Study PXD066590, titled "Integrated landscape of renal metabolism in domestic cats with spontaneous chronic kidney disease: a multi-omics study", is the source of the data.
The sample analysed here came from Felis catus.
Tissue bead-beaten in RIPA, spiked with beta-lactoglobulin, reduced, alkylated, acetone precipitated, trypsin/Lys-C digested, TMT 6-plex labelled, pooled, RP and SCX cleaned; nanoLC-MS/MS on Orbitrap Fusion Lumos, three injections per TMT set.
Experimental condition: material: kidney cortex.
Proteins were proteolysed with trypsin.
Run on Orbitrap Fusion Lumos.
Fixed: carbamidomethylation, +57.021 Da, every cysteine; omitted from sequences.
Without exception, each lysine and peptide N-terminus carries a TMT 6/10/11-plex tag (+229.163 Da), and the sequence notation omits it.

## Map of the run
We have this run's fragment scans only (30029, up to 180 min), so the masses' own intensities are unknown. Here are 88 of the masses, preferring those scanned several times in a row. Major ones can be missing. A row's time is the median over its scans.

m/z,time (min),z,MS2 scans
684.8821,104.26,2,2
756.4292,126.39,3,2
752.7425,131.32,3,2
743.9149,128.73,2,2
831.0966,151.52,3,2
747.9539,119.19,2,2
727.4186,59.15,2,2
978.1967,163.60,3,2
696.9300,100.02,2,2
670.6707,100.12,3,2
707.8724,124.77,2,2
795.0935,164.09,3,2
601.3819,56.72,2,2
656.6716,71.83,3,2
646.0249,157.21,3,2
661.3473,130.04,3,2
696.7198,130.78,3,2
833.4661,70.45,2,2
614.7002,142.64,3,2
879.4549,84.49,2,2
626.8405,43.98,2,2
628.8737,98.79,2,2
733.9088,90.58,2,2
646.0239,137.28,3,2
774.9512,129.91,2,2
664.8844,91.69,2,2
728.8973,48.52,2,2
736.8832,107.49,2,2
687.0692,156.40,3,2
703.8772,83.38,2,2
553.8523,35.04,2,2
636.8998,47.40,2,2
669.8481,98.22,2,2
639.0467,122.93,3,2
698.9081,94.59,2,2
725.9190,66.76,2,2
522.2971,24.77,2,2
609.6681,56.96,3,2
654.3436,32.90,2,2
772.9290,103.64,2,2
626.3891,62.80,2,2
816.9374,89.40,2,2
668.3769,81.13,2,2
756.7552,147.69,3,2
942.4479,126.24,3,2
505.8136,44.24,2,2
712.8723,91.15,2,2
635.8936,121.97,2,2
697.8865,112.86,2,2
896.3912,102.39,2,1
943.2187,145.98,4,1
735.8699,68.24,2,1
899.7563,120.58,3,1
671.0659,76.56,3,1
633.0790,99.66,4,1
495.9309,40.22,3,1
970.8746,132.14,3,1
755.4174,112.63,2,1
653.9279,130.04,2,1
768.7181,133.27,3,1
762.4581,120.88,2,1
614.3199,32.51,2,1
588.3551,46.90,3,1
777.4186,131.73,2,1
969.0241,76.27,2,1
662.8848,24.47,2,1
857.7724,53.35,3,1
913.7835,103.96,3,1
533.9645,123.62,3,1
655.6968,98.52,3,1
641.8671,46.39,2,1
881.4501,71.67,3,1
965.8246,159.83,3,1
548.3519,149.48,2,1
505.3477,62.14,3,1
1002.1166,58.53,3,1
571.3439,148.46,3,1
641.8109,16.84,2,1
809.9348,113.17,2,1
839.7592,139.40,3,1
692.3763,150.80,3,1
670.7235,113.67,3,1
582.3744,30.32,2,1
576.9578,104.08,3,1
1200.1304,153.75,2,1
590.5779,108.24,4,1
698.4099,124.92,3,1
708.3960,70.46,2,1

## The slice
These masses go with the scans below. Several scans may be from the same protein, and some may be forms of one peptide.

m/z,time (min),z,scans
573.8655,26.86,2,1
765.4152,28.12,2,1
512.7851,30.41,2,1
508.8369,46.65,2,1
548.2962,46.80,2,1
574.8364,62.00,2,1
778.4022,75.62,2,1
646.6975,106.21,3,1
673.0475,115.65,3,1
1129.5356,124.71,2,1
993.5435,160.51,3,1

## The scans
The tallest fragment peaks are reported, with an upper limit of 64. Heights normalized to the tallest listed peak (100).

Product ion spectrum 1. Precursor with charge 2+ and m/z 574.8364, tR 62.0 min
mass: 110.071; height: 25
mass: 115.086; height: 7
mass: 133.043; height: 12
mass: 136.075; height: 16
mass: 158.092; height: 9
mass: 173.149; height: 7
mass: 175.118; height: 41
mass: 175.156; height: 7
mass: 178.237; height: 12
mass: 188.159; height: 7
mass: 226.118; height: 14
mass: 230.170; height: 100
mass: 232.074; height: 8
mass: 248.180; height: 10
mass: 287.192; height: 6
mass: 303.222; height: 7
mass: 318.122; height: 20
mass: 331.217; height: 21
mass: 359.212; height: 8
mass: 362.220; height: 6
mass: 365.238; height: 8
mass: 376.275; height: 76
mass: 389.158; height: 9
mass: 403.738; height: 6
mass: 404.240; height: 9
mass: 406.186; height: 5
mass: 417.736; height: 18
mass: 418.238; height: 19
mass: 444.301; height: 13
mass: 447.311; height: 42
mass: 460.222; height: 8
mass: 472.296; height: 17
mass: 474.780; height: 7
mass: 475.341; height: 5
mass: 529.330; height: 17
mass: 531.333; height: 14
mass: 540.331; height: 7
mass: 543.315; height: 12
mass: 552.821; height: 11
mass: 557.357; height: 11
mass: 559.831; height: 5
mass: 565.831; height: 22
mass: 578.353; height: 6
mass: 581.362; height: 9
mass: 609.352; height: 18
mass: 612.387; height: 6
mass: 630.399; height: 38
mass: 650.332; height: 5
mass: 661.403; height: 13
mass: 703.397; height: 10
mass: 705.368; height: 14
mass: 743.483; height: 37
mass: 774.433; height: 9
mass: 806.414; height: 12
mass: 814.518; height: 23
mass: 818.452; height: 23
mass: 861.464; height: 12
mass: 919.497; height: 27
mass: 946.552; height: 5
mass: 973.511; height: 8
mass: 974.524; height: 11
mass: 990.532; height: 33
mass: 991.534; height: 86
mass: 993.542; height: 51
Assignment: TLSVLACR
Confidence in the match: firm
From: ethanolamine-phosphate cytidylyltransferase (PCYT2, A0ABI7YH40)
Annotation: 133.043 [immonium C(cam)], 158.092 [y1-NH3], 175.118 [y1], 230.170 [cleaved tag], 303.222 [a1], 318.122 [y2-NH3], 331.217 [b1], 389.158 [y3-NH3], 406.186 [y3], 444.301 [b2], 531.333 [b3], 565.831 [p-H2O^2+], 612.387 [b4-H2O], 630.399 [b4], 705.368 [y6], 743.483 [b5], 814.518 [b6], 818.452 [y7]

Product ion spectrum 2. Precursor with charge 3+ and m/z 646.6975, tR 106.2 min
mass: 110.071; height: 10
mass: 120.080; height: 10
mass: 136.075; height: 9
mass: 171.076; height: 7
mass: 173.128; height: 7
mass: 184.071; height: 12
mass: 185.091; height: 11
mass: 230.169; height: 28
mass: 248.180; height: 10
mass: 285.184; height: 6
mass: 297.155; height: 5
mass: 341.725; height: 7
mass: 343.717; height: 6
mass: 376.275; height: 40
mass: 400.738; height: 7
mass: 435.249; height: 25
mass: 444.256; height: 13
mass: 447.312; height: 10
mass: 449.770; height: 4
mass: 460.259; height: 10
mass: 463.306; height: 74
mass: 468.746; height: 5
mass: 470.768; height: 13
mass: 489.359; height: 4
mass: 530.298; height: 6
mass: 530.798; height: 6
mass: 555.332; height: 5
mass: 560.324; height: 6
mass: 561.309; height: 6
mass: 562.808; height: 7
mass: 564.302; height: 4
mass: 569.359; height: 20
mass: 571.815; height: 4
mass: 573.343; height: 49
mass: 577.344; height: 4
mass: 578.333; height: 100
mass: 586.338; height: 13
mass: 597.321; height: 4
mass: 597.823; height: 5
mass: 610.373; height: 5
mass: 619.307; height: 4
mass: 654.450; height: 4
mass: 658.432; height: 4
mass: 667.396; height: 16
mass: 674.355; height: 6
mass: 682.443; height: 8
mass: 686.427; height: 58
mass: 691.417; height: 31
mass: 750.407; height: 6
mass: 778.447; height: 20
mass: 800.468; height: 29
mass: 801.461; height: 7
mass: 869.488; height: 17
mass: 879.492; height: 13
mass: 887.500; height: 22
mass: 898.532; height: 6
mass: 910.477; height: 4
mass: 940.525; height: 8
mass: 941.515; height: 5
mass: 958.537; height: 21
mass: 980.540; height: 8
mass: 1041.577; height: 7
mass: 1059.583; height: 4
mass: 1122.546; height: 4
Assignment: ETLLNSATTSLN[Deamidated]SK
Confidence in the match: firm
From: T-complex protein 1 subunit delta (CCT4, A0ABI7VRY6)
Annotation: 230.169 [cleaved tag], 376.275 [y1], 460.259 [b2], 463.306 [y2], 555.332 [b3-H2O], 560.324 [y3-H2O], 561.309 [y3-NH3], 573.343 [b3], 578.333 [y3], 658.432 [a4], 686.427 [b4], 691.417 [y4], 778.447 [y5], 800.468 [b5], 869.488 [b6-H2O], 879.492 [y6], 887.500 [b6], 940.525 [b7-H2O], 941.515 [b7-NH3], 958.537 [b7], 980.540 [y7], 1041.577 [b8-H2O], 1059.583 [b8]

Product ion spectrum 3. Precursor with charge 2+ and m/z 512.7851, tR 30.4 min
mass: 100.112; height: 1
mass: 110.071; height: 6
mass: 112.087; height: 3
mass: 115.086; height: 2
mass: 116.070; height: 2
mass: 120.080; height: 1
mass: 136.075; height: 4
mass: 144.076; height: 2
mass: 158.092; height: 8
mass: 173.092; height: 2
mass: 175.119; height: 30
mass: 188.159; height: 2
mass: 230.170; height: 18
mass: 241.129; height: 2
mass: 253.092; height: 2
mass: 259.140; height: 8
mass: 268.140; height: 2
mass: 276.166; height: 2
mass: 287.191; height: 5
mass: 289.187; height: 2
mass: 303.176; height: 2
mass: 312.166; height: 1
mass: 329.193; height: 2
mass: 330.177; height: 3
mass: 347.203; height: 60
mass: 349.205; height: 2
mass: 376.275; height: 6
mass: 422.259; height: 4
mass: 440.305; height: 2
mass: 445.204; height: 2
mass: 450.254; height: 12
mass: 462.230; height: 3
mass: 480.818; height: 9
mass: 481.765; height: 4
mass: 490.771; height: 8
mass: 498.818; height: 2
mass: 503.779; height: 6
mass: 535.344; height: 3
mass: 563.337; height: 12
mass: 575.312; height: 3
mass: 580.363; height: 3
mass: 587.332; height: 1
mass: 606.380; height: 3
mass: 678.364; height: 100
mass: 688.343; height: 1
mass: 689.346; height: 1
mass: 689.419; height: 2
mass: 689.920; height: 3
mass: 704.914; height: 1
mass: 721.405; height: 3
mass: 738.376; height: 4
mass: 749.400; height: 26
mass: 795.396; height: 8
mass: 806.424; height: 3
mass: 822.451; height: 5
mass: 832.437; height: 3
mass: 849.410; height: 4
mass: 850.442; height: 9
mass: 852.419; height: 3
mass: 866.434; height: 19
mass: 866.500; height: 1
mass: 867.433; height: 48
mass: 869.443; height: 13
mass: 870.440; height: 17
Assignment: GYLDATR
Confidence in the match: firm
From: PNPLA domain-containing protein (MMP23B, A0ABI7YDC0)
Annotation: 112.087 [immonium R-NH3], 136.075 [immonium Y], 158.092 [y1-NH3], 173.092 [int AT], 175.119 [y1], 230.170 [cleaved tag], 259.140 [y2-NH3], 276.166 [y2], 287.191 [b1], 329.193 [y3-H2O], 330.177 [y3-NH3], 347.203 [y3], 422.259 [a2], 445.204 [y4-NH3], 450.254 [b2], 462.230 [y4], 503.779 [p-H2O^2+], 535.344 [a3], 563.337 [b3], 575.312 [y5], 678.364 [b4], 721.405 [a5], 738.376 [y6], 749.400 [b5], 822.451 [a6], 832.437 [b6-H2O], 850.442 [b6]

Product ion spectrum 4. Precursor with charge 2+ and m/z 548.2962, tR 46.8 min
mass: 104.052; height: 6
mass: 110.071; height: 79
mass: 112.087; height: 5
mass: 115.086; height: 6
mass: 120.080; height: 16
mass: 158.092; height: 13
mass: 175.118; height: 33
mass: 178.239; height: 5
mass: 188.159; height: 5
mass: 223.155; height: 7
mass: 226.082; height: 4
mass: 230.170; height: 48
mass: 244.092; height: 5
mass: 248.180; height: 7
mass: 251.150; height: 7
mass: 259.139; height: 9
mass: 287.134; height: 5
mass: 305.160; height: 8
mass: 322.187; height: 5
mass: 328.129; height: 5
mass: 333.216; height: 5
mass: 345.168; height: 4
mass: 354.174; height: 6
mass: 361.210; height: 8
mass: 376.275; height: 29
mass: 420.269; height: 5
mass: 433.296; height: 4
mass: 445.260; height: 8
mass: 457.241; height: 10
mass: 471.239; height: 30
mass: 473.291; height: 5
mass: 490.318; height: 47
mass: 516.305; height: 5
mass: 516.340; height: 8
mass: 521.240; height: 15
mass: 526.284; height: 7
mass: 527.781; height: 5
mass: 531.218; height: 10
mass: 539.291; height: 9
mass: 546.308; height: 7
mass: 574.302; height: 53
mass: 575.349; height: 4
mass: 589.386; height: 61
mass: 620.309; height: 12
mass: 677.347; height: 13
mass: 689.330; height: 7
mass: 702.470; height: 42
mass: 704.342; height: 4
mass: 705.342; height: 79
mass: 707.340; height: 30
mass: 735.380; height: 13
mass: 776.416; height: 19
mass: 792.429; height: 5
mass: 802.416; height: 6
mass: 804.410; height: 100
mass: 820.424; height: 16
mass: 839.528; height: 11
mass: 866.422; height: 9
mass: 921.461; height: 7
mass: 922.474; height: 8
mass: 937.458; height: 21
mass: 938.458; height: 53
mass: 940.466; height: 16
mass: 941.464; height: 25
Assignment: MCVSLTR
Confidence in the match: firm
From: PNPLA domain-containing protein (MMP23B, A0ABI7YDC0)
Annotation: 104.052 [immonium M], 112.087 [immonium R-NH3], 158.092 [y1-NH3], 175.118 [y1], 230.170 [cleaved tag], 259.139 [y2-NH3], 333.216 [a1], 361.210 [b1], 521.240 [b2], 539.291 [p-H2O^2+], 575.349 [y5], 620.309 [b3], 689.330 [b4-H2O], 707.340 [b4], 735.380 [y6], 792.429 [a5], 802.416 [b5-H2O], 820.424 [b5]
Another precursor seems to contribute: SQEMVHLVNK/3 at m/z 548.32, with 376.275 [y1], 445.260 [b2], 490.318 [y2], 574.302 [b3], 589.386 [y3], 702.470 [y4], 705.342 [b4], 804.410 [b5], 839.528 [y5], 941.464 [b6]

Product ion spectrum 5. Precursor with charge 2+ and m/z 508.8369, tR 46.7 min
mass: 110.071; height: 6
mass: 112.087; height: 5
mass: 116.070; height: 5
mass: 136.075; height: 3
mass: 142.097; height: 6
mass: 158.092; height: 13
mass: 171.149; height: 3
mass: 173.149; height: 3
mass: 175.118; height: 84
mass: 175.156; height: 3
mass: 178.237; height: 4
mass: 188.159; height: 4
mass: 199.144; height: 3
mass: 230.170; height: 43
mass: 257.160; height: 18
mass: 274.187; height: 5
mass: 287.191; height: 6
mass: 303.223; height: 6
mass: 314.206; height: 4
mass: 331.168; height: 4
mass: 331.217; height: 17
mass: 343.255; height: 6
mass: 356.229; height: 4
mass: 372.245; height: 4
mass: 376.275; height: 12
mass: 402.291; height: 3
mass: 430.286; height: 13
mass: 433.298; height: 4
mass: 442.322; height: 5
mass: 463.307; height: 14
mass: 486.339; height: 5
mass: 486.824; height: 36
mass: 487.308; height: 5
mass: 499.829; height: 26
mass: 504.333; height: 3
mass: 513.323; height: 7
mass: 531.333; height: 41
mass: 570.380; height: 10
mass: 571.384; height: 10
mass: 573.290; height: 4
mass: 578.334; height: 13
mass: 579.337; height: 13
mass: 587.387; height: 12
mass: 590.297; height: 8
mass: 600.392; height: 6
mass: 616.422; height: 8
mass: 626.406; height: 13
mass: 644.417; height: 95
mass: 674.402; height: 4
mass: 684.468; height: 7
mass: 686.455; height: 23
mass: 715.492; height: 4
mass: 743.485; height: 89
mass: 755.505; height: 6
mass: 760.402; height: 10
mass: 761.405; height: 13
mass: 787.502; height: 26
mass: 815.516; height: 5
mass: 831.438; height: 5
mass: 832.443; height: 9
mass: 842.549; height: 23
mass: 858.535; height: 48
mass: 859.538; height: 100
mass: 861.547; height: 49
Assignment: TVTIVVR
Confidence in the match: firm
From: T-complex protein 1 subunit delta (CCT4, A0ABI7VRY6)
Annotation: 112.087 [immonium R-NH3], 158.092 [y1-NH3], 171.149 [int VV-CO], 175.118 [y1], 199.144 [int VV], 230.170 [cleaved tag], 257.160 [y2-NH3], 274.187 [y2], 303.223 [a1], 314.206 [int VTI], 331.217 [b1], 356.229 [y3-NH3], 402.291 [a2], 430.286 [b2], 486.339 [y4], 499.829 [p-H2O^2+], 513.323 [b3-H2O], 531.333 [b3], 587.387 [y5], 616.422 [a4], 626.406 [b4-H2O], 644.417 [b4], 686.455 [y6], 715.492 [a5], 743.485 [b5], 842.549 [b6]

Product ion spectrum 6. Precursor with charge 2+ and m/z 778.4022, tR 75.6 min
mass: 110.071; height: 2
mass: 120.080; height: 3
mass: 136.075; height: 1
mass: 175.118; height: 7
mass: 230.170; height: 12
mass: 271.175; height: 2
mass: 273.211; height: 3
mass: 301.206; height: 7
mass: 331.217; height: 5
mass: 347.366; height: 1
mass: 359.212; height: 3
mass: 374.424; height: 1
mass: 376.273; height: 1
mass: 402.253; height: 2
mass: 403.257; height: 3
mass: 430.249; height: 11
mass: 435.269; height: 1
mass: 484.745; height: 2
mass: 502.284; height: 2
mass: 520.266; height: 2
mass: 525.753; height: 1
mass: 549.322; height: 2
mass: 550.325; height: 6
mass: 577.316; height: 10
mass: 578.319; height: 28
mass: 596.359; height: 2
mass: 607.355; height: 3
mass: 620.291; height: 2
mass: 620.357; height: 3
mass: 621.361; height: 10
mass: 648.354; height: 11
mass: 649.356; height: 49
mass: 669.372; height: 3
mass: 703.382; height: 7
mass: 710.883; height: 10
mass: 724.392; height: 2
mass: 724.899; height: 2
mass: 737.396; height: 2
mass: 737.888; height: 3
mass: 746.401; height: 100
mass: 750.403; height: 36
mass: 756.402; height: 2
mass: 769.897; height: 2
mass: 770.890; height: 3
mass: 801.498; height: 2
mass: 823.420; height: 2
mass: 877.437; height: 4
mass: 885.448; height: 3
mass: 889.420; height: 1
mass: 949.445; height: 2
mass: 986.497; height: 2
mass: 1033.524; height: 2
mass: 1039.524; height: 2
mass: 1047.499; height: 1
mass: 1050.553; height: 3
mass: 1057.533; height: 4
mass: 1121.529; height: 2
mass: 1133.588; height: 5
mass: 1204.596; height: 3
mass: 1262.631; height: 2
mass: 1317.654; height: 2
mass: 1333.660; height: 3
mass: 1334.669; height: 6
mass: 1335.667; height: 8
Assignment: EM[Oxidation]NLSETAFIR
Confidence in the match: good
From: Phenazine biosynthesis like protein domain containing (PBLD, A0ABI7ZBV2)
Annotation: 120.080 [immonium F], 175.118 [y1], 230.170 [cleaved tag], 271.175 [y2-NH3], 331.217 [a1], 359.212 [b1], 435.269 [y3], 607.355 [y5], 620.291 [b3], 669.372 [b4-CH4SO], 746.401 [p-CH4SO^2+], 756.402 [b5-CH4SO], 769.897 [p-NH3^2+], 823.420 [y7], 885.448 [b6-CH4SO], 949.445 [b6], 986.497 [b7-CH4SO], 1033.524 [y9-NH3], 1050.553 [y9], 1057.533 [b8-CH4SO], 1121.529 [b8], 1133.588 [y10-CH4SO], 1204.596 [b9-CH4SO]

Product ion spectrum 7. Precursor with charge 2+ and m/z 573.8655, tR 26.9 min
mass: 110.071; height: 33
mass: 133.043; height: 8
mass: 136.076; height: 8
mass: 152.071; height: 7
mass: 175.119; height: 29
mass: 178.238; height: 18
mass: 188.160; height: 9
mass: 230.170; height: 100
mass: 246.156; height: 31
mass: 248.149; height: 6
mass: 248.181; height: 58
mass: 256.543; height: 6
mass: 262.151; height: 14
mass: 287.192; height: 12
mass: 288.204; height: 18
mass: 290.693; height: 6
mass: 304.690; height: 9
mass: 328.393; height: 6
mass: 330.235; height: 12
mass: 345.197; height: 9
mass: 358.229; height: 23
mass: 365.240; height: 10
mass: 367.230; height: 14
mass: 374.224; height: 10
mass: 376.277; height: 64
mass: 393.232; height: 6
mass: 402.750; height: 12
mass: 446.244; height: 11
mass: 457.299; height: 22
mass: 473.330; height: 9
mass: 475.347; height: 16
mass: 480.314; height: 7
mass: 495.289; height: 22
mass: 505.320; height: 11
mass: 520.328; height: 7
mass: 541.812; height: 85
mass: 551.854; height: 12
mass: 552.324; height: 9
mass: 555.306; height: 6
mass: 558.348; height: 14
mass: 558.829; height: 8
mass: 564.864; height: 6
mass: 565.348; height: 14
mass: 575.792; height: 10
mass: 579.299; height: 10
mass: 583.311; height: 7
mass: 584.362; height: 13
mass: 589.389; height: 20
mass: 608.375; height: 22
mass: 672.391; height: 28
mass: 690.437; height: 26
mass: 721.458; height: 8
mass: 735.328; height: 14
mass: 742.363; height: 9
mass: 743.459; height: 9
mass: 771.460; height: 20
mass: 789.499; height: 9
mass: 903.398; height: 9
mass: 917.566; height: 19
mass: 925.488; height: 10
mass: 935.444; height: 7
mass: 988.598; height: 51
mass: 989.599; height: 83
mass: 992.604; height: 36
Assignment: GAVTNVK
Confidence in the match: firm
From: ELAV-like protein (ELAVL1, A0ABI8AG74)
Annotation: 230.170 [cleaved tag], 287.192 [b1], 330.235 [a2], 358.229 [b2], 376.277 [y1], 457.299 [b3], 475.347 [y2], 558.348 [b4], 564.864 [p-H2O^2+], 589.389 [y3], 672.391 [b5], 690.437 [y4], 743.459 [a6], 771.460 [b6], 789.499 [y5]

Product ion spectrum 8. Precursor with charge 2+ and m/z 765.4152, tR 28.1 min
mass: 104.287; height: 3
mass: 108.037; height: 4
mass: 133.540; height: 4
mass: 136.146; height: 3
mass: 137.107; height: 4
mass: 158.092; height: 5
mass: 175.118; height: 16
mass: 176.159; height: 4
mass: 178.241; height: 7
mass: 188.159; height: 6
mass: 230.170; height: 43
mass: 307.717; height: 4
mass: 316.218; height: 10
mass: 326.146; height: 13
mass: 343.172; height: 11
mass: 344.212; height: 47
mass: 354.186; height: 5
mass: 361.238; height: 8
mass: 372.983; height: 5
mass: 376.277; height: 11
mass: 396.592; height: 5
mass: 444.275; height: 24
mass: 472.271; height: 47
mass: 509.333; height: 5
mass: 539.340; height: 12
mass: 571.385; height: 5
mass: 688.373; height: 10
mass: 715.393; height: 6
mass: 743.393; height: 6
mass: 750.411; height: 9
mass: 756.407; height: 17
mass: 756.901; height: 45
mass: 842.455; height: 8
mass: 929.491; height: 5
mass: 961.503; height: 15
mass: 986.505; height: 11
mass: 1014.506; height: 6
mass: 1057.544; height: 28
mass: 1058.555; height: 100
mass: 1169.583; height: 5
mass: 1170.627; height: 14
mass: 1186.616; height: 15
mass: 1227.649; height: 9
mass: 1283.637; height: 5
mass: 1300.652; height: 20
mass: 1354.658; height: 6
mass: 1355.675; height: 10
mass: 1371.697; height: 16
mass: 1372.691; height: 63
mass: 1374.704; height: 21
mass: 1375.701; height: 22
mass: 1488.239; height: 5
Assignment: NQPSSVSGALGQR
Confidence in the match: firm
From: Ig lambda variable (A0A291NHC0)
Annotation: 158.092 [y1-NH3], 175.118 [y1], 230.170 [cleaved tag], 316.218 [a1], 343.172 [y3-NH3], 344.212 [b1], 444.275 [a2], 472.271 [b2], 688.373 [y7], 715.393 [a5], 743.393 [b5], 756.407 [p-H2O^2+], 756.901 [p-NH3^2+], 842.455 [b6], 929.491 [b7], 961.503 [y10], 986.505 [b8], 1057.544 [b9], 1058.555 [y11], 1169.583 [y12-NH3], 1170.627 [b10], 1186.616 [y12], 1227.649 [b11]

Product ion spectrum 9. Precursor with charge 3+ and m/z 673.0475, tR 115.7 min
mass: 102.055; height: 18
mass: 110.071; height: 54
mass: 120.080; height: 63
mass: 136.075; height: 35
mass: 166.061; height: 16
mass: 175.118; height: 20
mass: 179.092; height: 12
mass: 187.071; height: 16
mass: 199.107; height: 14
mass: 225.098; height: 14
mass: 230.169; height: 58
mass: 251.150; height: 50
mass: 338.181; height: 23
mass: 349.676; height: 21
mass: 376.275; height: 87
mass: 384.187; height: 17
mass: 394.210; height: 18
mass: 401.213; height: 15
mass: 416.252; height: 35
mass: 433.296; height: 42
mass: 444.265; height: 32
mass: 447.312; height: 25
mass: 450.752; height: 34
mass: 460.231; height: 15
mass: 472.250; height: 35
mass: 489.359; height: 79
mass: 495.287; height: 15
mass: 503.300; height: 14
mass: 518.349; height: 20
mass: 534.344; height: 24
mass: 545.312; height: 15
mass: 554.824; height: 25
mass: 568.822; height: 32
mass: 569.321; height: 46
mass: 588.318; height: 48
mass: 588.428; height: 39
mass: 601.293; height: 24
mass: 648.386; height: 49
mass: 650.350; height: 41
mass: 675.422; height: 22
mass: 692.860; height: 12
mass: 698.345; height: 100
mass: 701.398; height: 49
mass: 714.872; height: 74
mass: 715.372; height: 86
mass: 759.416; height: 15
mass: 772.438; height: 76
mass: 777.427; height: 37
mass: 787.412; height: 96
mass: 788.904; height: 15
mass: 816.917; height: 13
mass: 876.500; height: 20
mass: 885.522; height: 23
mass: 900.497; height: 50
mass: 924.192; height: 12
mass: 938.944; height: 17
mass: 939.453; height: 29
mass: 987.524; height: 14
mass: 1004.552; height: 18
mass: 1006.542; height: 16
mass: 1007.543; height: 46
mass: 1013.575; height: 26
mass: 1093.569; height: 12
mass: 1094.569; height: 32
Assignment: VN[Deamidated]TQNLLQVENTGK
Confidence in the match: firm
From: Phenazine biosynthesis like protein domain containing (PBLD, A0ABI7ZBV2)
Annotation: 102.055 [immonium E], 230.169 [cleaved tag], 376.275 [y1], 433.296 [y2], 444.265 [b2], 534.344 [y3], 545.312 [b3], 648.386 [y4], 759.416 [y5-H2O], 777.427 [y5], 787.412 [b5], 876.500 [y6], 900.497 [b6], 987.524 [y7-NH3], 1004.552 [y7], 1013.575 [b7]

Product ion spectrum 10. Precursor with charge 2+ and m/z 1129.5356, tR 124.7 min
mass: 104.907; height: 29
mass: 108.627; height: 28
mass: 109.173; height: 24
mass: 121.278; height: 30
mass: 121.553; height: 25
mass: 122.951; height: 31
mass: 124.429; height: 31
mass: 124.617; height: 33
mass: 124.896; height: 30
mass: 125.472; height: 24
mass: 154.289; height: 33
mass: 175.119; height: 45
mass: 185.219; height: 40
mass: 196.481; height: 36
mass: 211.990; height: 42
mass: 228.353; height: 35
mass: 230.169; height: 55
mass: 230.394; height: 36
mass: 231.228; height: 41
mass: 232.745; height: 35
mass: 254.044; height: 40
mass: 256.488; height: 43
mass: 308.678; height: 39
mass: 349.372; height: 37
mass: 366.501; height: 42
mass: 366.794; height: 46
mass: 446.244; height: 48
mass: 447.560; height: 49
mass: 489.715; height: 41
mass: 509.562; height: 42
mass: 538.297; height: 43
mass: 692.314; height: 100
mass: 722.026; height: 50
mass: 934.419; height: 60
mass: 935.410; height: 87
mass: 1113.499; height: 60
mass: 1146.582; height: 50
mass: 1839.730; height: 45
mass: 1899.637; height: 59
Assignment: TDMDNQIVVSDYVQMDR
Confidence in the match: good
From: T-complex protein 1 subunit delta (CCT4, A0ABI7VRY6)
Annotation: 175.119 [y1], 230.169 [cleaved tag], 446.244 [b2], 692.314 [b4], 934.419 [b6], 1146.582 [b8]

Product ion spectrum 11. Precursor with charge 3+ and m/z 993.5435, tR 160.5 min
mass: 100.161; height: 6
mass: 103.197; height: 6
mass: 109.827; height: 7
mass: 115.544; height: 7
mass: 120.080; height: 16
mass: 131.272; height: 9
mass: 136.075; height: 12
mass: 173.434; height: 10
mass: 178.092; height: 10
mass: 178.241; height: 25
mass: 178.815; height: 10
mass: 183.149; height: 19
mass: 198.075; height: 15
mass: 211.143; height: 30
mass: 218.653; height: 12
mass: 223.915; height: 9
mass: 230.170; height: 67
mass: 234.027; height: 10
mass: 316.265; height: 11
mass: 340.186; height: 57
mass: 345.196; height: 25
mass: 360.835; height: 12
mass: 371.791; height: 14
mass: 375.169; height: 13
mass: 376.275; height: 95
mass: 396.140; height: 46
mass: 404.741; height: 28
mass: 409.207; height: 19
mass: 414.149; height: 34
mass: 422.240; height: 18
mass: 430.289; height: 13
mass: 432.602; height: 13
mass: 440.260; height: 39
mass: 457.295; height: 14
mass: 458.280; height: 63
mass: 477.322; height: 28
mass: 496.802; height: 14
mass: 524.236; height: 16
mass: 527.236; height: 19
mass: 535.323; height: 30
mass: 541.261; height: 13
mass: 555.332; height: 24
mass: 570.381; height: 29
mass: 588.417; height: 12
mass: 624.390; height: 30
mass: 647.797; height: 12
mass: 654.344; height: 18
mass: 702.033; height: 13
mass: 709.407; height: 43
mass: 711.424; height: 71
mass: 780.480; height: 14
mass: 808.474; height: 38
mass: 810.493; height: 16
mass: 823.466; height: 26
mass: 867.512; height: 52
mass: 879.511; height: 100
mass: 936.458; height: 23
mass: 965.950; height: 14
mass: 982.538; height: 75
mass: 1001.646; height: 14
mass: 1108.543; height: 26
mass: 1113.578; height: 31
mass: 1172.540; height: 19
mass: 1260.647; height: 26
Assignment: DLPPGVALPLESNLAFMN[Deamidated]GVSFTK with an M+2 precursor
Confidence in the match: good
From: CAF17 C-terminal domain-containing protein (IBA57, A0ABI7ZZ04)
Annotation: 120.080 [immonium F], 183.149 [int LP-CO], 211.143 [int LP], 230.170 [cleaved tag], 340.186 [int PLE], 345.196 [b1], 376.275 [y1], 422.240 [int PPGVA], 430.289 [a2], 458.280 [b2], 477.322 [y2], 535.323 [int PPGVAL], 541.261 [int PLESN], 555.332 [b3], 624.390 [y3], 654.344 [int PLESNL], 709.407 [b5], 711.424 [y4], 780.480 [a6], 808.474 [b6], 810.493 [y5], 867.512 [y6], 879.511 [b7], 982.538 [y7], 1113.578 [y8], 1260.647 [y9]

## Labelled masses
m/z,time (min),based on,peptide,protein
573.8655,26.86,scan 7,GAVTNVK,ELAVL1
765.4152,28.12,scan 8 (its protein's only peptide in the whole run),NQPSSVSGALGQR,Ig lambda variable (A0A291NHC0) (rests on one peptide)
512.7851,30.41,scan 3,GYLDATR,MMP23B
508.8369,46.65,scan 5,TVTIVVR,CCT4
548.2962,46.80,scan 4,MCVSLTR,MMP23B
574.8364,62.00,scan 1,TLSVLACR,PCYT2
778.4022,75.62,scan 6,EM[Oxidation]NLSETAFIR,PBLD
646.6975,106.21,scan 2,ETLLNSATTSLN[Deamidated]SK,CCT4
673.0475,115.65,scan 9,VN[Deamidated]TQNLLQVENTGK,PBLD
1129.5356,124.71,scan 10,TDMDNQIVVSDYVQMDR,CCT4
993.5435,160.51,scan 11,DLPPGVALPLESNLAFMN[Deamidated]GVSFTK with an M+2 precursor,IBA57

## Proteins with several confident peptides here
- Scans 2, 5 and 10: 3 peptides of T-complex protein 1 subunit delta (CCT4, A0ABI7VRY6). These scans cover residues 250-263, 347-363 and 474-480 of its 628 residues.
- Scans 3 and 4: 2 peptides of PNPLA domain-containing protein (MMP23B, A0ABI7YDC0). These scans cover residues 254-260 and 381-387 of its 596 residues.
- Scans 6 and 9: 2 peptides of Phenazine biosynthesis like protein domain containing (PBLD, A0ABI7ZBV2). These scans cover residues 41-51 and 179-192 of its 288 residues.